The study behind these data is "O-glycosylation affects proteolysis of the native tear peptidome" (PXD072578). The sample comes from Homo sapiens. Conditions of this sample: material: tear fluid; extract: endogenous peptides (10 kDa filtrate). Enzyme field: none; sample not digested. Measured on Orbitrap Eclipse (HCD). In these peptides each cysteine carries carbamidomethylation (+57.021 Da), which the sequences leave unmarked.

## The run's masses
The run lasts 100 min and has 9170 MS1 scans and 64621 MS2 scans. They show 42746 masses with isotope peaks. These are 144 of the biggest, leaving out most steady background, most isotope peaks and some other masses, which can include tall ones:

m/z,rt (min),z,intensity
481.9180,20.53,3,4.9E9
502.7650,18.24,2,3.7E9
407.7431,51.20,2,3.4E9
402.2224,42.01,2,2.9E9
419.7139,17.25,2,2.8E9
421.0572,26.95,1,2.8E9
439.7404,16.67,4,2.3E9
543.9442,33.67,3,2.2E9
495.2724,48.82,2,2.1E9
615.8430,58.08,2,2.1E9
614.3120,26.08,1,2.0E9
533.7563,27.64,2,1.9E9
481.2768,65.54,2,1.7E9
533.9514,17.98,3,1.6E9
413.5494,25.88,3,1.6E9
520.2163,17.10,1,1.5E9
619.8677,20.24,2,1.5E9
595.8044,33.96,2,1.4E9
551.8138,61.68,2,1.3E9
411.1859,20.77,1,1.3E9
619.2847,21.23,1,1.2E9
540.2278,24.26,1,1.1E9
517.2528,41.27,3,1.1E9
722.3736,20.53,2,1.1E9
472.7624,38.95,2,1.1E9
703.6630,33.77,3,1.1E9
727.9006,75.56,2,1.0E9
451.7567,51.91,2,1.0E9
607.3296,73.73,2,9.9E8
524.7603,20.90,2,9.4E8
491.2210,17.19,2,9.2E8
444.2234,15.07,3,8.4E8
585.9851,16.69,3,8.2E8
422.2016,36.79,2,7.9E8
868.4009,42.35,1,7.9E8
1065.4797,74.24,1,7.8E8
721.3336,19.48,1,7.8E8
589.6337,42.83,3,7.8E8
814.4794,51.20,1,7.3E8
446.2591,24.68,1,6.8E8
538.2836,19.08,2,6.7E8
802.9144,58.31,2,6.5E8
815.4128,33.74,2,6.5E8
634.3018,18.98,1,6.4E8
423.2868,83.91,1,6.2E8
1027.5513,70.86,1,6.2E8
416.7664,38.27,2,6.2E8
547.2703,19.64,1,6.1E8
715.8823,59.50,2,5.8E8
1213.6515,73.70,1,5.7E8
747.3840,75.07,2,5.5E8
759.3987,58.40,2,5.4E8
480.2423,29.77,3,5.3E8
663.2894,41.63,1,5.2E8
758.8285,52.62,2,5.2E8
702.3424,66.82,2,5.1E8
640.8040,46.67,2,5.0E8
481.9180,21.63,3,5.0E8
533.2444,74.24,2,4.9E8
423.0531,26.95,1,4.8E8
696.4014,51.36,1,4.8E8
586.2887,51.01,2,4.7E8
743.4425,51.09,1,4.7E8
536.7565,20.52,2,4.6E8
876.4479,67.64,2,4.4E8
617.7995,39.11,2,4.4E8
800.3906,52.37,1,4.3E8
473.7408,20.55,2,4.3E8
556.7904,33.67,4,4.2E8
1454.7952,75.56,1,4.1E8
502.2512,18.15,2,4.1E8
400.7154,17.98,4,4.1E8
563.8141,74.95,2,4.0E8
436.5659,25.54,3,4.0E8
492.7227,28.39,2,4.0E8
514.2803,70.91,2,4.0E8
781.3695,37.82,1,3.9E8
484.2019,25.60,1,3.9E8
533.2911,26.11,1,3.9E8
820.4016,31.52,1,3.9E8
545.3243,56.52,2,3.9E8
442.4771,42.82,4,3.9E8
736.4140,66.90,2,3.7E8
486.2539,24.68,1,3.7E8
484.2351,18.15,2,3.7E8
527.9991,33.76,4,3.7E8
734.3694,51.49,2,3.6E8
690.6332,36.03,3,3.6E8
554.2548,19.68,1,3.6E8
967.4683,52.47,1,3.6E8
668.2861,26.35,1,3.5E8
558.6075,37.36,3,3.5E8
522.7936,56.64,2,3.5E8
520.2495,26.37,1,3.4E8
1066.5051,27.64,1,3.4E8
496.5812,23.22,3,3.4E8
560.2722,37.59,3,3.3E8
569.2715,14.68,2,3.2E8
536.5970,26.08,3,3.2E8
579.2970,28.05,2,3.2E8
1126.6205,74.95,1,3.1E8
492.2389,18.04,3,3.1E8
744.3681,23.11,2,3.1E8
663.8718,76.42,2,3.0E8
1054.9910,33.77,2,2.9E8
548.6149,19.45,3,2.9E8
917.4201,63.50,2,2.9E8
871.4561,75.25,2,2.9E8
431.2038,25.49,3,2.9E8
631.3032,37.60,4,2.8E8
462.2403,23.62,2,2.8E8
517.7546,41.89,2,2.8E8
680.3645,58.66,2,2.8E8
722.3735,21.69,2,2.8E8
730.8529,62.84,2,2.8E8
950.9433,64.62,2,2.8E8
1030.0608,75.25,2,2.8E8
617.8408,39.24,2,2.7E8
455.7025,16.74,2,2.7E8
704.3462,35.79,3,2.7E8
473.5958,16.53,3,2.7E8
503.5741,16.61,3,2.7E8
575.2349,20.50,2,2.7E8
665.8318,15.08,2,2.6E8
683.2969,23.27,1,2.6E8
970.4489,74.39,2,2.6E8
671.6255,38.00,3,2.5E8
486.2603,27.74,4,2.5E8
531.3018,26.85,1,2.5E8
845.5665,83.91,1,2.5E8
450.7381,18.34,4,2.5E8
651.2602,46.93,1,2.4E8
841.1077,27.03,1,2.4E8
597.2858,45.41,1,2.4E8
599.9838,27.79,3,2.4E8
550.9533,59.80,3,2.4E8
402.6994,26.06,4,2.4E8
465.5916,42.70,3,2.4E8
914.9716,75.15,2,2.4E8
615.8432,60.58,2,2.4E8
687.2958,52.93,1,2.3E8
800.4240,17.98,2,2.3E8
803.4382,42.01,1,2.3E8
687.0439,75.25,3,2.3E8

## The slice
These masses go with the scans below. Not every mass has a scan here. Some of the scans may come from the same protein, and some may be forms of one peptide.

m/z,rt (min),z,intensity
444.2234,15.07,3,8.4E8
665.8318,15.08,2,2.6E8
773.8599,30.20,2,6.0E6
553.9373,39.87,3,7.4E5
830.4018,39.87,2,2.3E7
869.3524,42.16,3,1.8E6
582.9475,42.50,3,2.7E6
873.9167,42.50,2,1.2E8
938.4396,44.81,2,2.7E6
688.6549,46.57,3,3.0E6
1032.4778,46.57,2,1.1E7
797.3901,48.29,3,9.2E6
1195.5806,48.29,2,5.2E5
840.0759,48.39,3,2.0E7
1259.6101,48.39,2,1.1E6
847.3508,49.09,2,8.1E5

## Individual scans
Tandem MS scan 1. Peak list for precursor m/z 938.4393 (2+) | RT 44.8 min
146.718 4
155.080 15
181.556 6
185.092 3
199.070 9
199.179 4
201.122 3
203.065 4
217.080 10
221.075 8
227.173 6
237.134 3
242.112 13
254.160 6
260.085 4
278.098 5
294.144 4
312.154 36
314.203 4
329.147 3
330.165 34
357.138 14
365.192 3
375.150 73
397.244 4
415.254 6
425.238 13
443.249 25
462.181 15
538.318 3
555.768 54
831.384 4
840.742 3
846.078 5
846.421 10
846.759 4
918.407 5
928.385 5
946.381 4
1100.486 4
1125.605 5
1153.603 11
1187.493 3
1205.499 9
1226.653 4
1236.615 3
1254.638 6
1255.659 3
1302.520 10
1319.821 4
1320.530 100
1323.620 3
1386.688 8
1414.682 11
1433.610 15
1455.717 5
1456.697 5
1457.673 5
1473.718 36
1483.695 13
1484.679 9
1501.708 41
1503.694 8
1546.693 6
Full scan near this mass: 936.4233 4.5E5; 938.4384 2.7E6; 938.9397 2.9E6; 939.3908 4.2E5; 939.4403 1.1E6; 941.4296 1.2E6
Interpretation: ESILIPRQSETCSPGSD
Assignment confidence: 99%
From: Lipocalin-1 (LCN1, P31025) (or a close relative)
Fragment assignments:
1320.530,y12+
375.150,y4+
1501.708,b13+
1473.718,a13+
312.154,b3-H2O+
330.165,b3+
443.249,b4+
1433.610,y13+
462.181,y5+
155.080,int. PG
357.138,y4-H2O+
425.238,b4-H2O+
1483.695,b13-H2O+
242.112,int. SPG
1414.682,b12+
1153.603,b10+
217.080,b2+
1302.520,y12-H2O+
199.070,b2-H2O+
1484.679,b13-NH3+
1205.499,y11-H2O+
221.075,y2+
1386.688,a12+
415.254,a4+
254.160,int. PR
1254.638,b11+
1546.693,y14+
227.173,int. IL
278.098,y3+
199.179,int. IL-CO
314.203,int. SIL
203.065,y2-H2O+
260.085,y3-H2O+
538.318,b5-H2O+
201.122,int. SI
185.092,int. SP

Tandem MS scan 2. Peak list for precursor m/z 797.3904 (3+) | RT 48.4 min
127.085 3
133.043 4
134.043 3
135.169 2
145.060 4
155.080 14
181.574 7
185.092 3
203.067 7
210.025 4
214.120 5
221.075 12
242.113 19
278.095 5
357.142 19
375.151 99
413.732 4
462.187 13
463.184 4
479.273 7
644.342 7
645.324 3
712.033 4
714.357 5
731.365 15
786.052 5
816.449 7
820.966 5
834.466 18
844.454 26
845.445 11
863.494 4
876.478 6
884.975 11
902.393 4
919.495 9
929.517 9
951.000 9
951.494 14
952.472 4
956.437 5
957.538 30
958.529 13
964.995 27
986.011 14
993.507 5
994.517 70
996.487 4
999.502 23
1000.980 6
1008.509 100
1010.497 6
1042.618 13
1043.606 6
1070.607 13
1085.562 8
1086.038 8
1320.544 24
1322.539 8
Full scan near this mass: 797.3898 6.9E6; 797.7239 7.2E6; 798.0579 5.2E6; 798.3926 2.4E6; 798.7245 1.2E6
Compared with scan 1, the neutral mass is about 514.29 Da heavier. The peaks in common include that scan's y2+, y3+, y4+, y5+ and y12+. Moved by the same mass: scan 1's b2+ to 731.365 (b7+ here), b3+ to 844.454 (b8+ here), b4+ to 957.538 (b9+ here).
Interpretation: RGLSTESILIPRQSETCSPGSD
Assignment confidence: 99%
From: Lipocalin-1 (LCN1, P31025) (or a close relative)
Fragment assignments:
1008.509,b18++
375.151,y4+
957.538,b9+
964.995,b17++
844.454,b8+
1320.544,y12+
999.502,b18-H2O++
242.113,int. SPG
357.142,y4-H2O+
834.466,b15++
731.365,b7+
155.080,int. PG
1070.607,b10+
462.187,y5+
1042.618,a10+
221.075,y2+
884.975,b16++
1085.562,b20++
644.342,b6+
203.067,y2-H2O+
479.273,b9++
876.478,b16-NH3++
278.095,y3+
145.060,int. GS
413.732,b8-H2O++
133.043,imm(C(cam))
134.043,y1+
185.092,int. SP
127.085,int. PG-CO

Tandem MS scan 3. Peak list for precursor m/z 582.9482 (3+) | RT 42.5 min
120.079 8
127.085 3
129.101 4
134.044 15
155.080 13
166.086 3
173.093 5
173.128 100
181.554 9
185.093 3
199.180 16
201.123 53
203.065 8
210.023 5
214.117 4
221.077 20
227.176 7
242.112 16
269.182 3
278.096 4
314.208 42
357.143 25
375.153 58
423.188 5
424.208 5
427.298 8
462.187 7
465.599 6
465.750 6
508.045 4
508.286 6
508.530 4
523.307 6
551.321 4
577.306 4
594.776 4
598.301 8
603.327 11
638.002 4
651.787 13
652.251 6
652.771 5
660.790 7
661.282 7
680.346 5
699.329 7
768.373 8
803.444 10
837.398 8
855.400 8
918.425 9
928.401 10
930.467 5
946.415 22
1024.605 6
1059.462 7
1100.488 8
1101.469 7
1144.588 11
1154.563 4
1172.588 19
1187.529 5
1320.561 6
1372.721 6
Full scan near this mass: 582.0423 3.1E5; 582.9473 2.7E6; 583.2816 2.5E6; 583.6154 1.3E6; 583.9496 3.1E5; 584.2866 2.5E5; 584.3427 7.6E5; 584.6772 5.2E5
Against scan 1, the neutral mass is about 129.04 Da lighter. Shared peaks include that scan's y2+, y3+, y4+ and y5+. Shifted by that mass: scan 1's b3+ to 201.123 (b2+ here), b4+ to 314.208 (b3+ here).
Interpretation: SILIPRQSETCSPGSD
Assignment confidence: 99%
From: Lipocalin-1 (LCN1, P31025) (or a close relative)
Fragment assignments:
173.128,a2+
375.153,y4+
201.123,b2+
314.208,b3+
357.143,y4-H2O+
221.077,y2+
242.112,int. SPG
199.180,int. IL-CO
134.044,y1+
203.065,y2-H2O+
598.301,int. PRQSE
427.298,b4+
660.790,y12++
227.176,int. IL
462.187,y5+
1320.561,y12+
278.096,y3+
185.093,int. SP

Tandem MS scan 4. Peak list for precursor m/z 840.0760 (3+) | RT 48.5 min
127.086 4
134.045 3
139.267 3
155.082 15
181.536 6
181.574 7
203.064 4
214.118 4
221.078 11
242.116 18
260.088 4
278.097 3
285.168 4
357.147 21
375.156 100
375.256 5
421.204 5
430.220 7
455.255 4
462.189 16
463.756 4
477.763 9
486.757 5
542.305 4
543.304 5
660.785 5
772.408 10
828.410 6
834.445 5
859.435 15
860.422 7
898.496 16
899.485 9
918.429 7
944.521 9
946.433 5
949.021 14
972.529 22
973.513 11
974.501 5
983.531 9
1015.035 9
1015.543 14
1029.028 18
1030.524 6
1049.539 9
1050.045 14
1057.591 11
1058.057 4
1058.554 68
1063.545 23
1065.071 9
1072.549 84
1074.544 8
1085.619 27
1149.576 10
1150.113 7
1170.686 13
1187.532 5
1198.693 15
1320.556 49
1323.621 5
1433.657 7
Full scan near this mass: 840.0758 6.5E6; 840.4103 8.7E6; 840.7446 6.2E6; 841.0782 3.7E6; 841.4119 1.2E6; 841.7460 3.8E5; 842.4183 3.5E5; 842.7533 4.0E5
Against scan 2, the neutral mass is about 128.06 Da heavier. The peaks in common include scan 2's y1+, y2+, y3+, y4+, y5+ and y12+. Shifted by that mass, divided by the ion's charge: scan 2's b6+ to 772.408 (b8+ here), b7+ to 859.435 (b9+ here), b8+ to 972.529 (b10+ here), b9+ to 1085.619 (b11+ here), b9++ to 543.304 (b11++ here).
Interpretation: GARGLSTESILIPRQSETCSPGSD
Assignment confidence: 99%
From: Lipocalin-1 (LCN1, P31025) (or a close relative)
Fragment assignments:
375.156,y4+
1072.549,b20++
1320.556,y12+
1085.619,b11+
1063.545,b20-H2O++
972.529,b10+
357.147,y4-H2O+
242.116,int. SPG
1029.028,b19++
462.189,y5+
898.496,b17++
859.435,b9+
1198.693,b12+
155.082,int. PG
949.021,b18++
1170.686,a12+
221.078,y2+
772.408,b8+
1149.576,b22++
944.521,a10+
477.763,b10-H2O++
1433.657,y13+
430.220,b9++
543.304,b11++
486.757,b10++
660.785,y12++
421.204,b9-H2O++
260.088,y3-H2O+
542.305,b6+
127.086,int. PG-CO
285.168,b3+
203.064,y2-H2O+
278.097,y3+
134.045,y1+

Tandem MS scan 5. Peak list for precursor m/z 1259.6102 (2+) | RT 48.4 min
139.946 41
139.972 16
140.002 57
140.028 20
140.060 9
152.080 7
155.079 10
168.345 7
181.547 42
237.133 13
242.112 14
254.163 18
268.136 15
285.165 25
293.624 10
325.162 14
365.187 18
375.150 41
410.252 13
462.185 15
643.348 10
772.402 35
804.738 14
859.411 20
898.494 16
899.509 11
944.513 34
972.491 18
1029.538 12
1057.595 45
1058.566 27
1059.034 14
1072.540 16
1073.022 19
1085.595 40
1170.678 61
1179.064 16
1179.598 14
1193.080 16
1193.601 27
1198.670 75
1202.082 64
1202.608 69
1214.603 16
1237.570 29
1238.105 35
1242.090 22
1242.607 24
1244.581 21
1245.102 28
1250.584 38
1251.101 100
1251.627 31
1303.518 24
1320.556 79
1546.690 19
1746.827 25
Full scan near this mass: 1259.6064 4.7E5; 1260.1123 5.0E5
The same neutral mass as scan 4, at another charge and at about the same time. Shared peaks include scan 4's b8+, b11+, b12+, b17++, b20++, y4+, y5+ and y12+.
Interpretation: GARGLSTESILIPRQSETCSPGSD
Assignment confidence: 90%
From: Lipocalin-1 (LCN1, P31025) (or a close relative)
Fragment assignments:
1251.101,precursor-NH3++
1320.556,y12+
1198.670,b12+
1170.678,a12+
1057.595,a11+
375.150,y4+
1085.595,b11+
1250.584,precursor-H2O++
772.402,b8+
285.165,b3+
1746.827,y16+
1303.518,y12-NH3+
859.411,b9+
1546.690,y14+
1193.080,b23++
1072.540,b20++
898.494,b17++
462.185,y5+
268.136,b3-NH3+
325.162,b4-NH3+
242.112,int. SPG
643.348,b7+

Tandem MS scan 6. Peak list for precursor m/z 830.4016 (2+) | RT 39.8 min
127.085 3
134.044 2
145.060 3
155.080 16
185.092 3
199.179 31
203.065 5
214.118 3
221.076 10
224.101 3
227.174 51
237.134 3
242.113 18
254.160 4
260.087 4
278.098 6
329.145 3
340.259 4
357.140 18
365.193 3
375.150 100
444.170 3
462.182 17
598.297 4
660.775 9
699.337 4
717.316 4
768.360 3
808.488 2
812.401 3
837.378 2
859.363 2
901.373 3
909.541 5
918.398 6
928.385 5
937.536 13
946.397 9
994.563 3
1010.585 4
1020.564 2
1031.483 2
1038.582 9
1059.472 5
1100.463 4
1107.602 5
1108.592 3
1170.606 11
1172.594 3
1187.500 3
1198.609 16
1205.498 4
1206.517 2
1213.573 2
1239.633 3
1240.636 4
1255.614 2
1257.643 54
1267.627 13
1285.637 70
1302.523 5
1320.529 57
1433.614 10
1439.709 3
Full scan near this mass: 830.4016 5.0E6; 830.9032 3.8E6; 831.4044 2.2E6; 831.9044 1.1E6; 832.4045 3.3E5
Compared with scan 3, the neutral mass is about 87.03 Da lighter. The peaks in common include scan 3's y1+, y2+, y3+, y4+, y5+ and y12++. Moved by the same mass: scan 3's b3+ to 227.174 (b2+ here), b4+ to 340.259 (b3+ here).
Interpretation: ILIPRQSETCSPGSD
Assignment confidence: 99%
From: Lipocalin-1 (LCN1, P31025) (or a close relative)
Fragment assignments:
375.150,y4+
1285.637,b11+
1320.529,y12+
227.174,b2+
199.179,a2+
357.140,y4-H2O+
242.113,int. SPG
462.182,y5+
1198.609,b10+
155.080,int. PG
937.536,b8+
1267.627,b11-H2O+
1433.614,y13+
221.076,y2+
1038.582,b9+
660.775,y12++
278.098,y3+
1302.523,y12-H2O+
909.541,a8+
203.065,y2-H2O+
340.259,b3+
260.087,y3-H2O+
717.316,y13++
254.160,int. PR
699.337,int. PRQSET
1205.498,y11-H2O+
329.145,int. SPGS
224.101,int. SPG-H2O
185.092,int. SP
444.170,y5-H2O+
127.085,int. PG-CO
1439.709,b13+
145.060,int. GS
134.044,y1+
1020.564,b9-H2O+
808.488,b7+

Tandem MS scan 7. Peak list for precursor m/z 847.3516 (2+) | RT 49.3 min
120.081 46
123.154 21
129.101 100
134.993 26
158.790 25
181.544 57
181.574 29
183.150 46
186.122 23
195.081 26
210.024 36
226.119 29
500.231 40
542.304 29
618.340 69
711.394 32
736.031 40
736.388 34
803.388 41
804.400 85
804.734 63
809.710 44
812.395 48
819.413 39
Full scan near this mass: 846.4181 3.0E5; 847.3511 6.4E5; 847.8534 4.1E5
Interpretation: no reliable match

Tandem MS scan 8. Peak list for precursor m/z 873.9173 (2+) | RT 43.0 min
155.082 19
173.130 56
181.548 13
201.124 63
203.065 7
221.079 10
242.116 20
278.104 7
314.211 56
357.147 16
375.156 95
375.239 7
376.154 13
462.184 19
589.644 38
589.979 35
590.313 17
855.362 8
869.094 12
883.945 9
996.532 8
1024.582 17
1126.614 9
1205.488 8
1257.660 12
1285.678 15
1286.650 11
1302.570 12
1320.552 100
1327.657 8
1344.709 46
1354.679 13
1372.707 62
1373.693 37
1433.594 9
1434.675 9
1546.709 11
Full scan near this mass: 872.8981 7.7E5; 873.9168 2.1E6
The same neutral mass as scan 3, in a different charge state. The peaks in common include that scan's b2+, b3+, y2+, y3+, y4+, y5+ and y12+.
Interpretation: SILIPRQSETCSPGSD
Assignment confidence: 90%
From: Lipocalin-1 (LCN1, P31025) (or a close relative)
Fragment assignments:
1320.552,y12+
375.156,y4+
201.124,b2+
1372.707,b12+
314.211,b3+
173.130,a2+
1344.709,a12+
242.116,int. SPG
155.082,int. PG
462.184,y5+
1024.582,b9+
357.147,y4-H2O+
1285.678,b11+
1354.679,b12-H2O+
1302.570,y12-H2O+
1546.709,y14+
221.079,y2+
1205.488,y11-H2O+
203.065,y2-H2O+
278.104,y3+

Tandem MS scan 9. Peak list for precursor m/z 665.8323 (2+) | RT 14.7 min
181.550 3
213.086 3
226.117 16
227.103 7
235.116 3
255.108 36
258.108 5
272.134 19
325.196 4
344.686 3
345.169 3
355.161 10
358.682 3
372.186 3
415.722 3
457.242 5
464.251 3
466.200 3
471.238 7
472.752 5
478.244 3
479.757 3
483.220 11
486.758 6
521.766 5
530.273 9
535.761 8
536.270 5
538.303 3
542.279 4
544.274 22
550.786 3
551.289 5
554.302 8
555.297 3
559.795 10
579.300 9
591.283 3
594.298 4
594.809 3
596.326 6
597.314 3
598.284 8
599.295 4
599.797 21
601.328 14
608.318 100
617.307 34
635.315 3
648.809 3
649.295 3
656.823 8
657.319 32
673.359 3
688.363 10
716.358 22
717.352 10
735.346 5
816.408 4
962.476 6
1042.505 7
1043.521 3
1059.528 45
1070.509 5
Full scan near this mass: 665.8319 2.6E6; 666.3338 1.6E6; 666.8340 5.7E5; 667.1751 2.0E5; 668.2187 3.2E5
Interpretation: DRPARHPQEQP
Assignment confidence: 90%
From: Proline-rich protein 4 (PRR4, Q16378)
Fragment assignments:
608.318,y10++
1059.528,y9+
255.108,b2-NH3+
657.319,precursor-NH3++
716.358,b6-NH3+
544.274,b9++
599.797,b10-NH3++
272.134,b2+
226.117,y2-H2O+
483.220,y4-H2O+
355.161,y3-H2O+
579.300,b5-NH3+
530.273,y9++
656.823,precursor-H2O++
535.761,b9-NH3++
598.284,y5+
227.103,y2-NH3+
1042.505,y9-NH3+
471.238,b8-NH3++
596.326,b5+
962.476,y8+
258.108,int. QE
1070.509,b9-NH3+
735.346,y6+
521.766,y9-NH3++
599.295,b10-H2O++
325.196,int. RPA
479.757,b8++
358.682,b6-NH3++
415.722,b7++

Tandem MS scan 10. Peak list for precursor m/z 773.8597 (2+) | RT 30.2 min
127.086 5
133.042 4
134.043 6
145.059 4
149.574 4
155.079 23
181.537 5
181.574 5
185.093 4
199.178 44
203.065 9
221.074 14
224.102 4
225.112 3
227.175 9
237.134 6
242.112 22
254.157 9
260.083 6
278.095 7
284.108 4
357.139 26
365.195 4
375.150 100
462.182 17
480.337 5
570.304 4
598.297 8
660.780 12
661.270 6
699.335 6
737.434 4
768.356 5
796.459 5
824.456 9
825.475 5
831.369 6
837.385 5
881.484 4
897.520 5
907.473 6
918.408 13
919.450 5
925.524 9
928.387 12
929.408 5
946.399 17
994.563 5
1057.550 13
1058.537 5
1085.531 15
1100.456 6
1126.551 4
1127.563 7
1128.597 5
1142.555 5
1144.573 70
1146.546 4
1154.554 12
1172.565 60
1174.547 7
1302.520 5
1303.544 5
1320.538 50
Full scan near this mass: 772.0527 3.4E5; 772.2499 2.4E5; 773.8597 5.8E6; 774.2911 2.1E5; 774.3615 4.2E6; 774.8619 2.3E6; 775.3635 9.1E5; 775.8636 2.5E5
Compared with scan 6, the neutral mass is about 113.08 Da lighter. The peaks in common include scan 6's b2+, y1+, y2+, y3+, y4+, y5+, y12+ and y12++. Shifted by that mass: that scan's b8+ to 824.456 (b7+ here), b10+ to 1085.531 (b9+ here), b11+ to 1172.565 (b10+ here).
Interpretation: LIPRQSETCSPGSD
Assignment confidence: 99%
From: Lipocalin-1 (LCN1, P31025) (or a close relative)
Fragment assignments:
375.150,y4+
1144.573,a10+
1172.565,b10+
1320.538,y12+
199.178,a2+
357.139,y4-H2O+
155.079,int. PG
242.112,int. SPG
462.182,y5+
1085.531,b9+
221.074,y2+
1154.554,b10-H2O+
660.780,y12++
254.157,int. PR
203.065,y2-H2O+
824.456,b7+
227.175,b2+
925.524,b8+
278.095,y3+
699.335,int. PRQSET
260.083,y3-H2O+
134.043,y1+
796.459,a7+
1303.544,y12-NH3+
480.337,b4+
1302.520,y12-H2O+
127.086,int. PG-CO
224.102,int. SPG-H2O
185.093,int. SP
145.059,int. GS
133.042,imm(C(cam))

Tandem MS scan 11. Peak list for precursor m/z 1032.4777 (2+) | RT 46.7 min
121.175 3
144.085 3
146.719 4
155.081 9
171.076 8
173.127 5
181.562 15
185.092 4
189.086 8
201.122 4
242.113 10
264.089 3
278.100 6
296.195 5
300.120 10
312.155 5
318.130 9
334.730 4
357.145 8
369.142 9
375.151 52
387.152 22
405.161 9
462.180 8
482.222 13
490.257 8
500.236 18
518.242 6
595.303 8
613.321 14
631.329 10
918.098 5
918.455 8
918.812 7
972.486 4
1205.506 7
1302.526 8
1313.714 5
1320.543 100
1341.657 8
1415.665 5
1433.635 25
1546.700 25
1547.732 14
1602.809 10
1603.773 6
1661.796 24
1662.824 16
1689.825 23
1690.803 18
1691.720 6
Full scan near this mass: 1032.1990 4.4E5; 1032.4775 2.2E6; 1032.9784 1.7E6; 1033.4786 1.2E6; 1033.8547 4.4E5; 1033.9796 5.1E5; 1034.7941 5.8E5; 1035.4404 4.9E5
Relative to scan 1, the neutral mass is about 188.08 Da heavier. Recurring here: that scan's y3+, y4+, y5+, y12+, y13+ and y14+. Shifted by that mass: that scan's b2+ to 405.161 (b4+ here), b3+ to 518.242 (b5+ here), b4+ to 631.329 (b6+ here).
Interpretation: STESILIPRQSETCSPGSD
Assignment confidence: 99%
From: Lipocalin-1 (LCN1, P31025) (or a close relative)
Fragment assignments:
1320.543,y12+
375.151,y4+
1546.700,y14+
1433.635,y13+
1689.825,b15+
387.152,b4-H2O+
500.236,b5-H2O+
613.321,b6-H2O+
242.113,int. SPG
300.120,b3-H2O+
631.329,b6+
1602.809,b14+
405.161,b4+
155.081,int. PG
318.130,b3+
189.086,b2+
1302.526,y12-H2O+
462.180,y5+
171.076,b2-H2O+
357.145,y4-H2O+
1205.506,y11-H2O+
518.242,b5+
278.100,y3+
173.127,int. SI-CO
201.122,int. SI
185.092,int. SP

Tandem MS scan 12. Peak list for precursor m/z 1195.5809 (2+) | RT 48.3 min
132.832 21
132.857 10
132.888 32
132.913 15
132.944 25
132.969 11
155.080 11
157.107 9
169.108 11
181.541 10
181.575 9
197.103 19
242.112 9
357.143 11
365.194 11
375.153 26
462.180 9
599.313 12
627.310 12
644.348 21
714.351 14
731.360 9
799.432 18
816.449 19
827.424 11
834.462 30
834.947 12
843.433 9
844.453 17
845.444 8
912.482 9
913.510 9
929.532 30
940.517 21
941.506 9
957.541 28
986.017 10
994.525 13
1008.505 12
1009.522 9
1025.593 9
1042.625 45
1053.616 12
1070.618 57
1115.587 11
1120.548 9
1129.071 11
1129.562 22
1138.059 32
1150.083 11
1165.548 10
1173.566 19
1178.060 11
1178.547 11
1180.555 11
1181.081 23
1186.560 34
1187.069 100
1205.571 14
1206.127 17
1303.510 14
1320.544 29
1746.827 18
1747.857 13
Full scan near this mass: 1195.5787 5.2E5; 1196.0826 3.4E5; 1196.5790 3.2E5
The same neutral mass as scan 2, in a different charge state and at about the same time. Shared peaks include that scan's b8+, b9+, b10+, b15++, b18++, y4+, y5+ and y12+.
Interpretation: RGLSTESILIPRQSETCSPGSD
Assignment confidence: 90%
From: Lipocalin-1 (LCN1, P31025) (or a close relative)
Fragment assignments:
1187.069,precursor-NH3++
1070.618,b10+
1042.625,a10+
1186.560,precursor-H2O++
834.462,b15++
1320.544,y12+
957.541,b9+
375.153,y4+
1129.562,b21++ M+1
644.348,b6+
940.517,b9-NH3+
197.103,b2-NH3+
1746.827,y16+
844.453,b8+
714.351,b7-NH3+
1303.510,y12-NH3+
627.310,b6-NH3+
1008.505,b18++
1129.071,b21++
357.143,y4-H2O+
155.080,int. PG
827.424,b8-NH3+
731.360,b7+
462.180,y5+
242.112,int. SPG
1120.548,b21-NH3++

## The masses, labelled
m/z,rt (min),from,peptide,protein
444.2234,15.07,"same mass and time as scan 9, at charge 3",DRPARHPQEQP,PRR4
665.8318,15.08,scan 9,DRPARHPQEQP,PRR4
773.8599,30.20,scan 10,LIPRQSETCSPGSD,LCN1 (or a close relative)
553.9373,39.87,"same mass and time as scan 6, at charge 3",ILIPRQSETCSPGSD,LCN1 (or a close relative)
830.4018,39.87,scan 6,ILIPRQSETCSPGSD,LCN1 (or a close relative)
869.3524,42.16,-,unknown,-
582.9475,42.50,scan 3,SILIPRQSETCSPGSD,LCN1 (or a close relative)
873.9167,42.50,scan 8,SILIPRQSETCSPGSD,LCN1 (or a close relative)
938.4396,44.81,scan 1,ESILIPRQSETCSPGSD,LCN1 (or a close relative)
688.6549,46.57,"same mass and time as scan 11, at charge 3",STESILIPRQSETCSPGSD,LCN1 (or a close relative)
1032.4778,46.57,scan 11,STESILIPRQSETCSPGSD,LCN1 (or a close relative)
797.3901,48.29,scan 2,RGLSTESILIPRQSETCSPGSD,LCN1 (or a close relative)
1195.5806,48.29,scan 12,RGLSTESILIPRQSETCSPGSD,LCN1 (or a close relative)
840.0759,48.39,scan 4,GARGLSTESILIPRQSETCSPGSD,LCN1 (or a close relative)
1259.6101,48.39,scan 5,GARGLSTESILIPRQSETCSPGSD,LCN1 (or a close relative)
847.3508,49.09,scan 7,unknown,-

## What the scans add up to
- Scans 1, 2, 3, 4, 5, 6, 8, 10, 11 and 12: 7 peptides of Lipocalin-1 (LCN1, P31025). These scans cover residues 153-176 of its 176 residues. Each could also come from a close relative.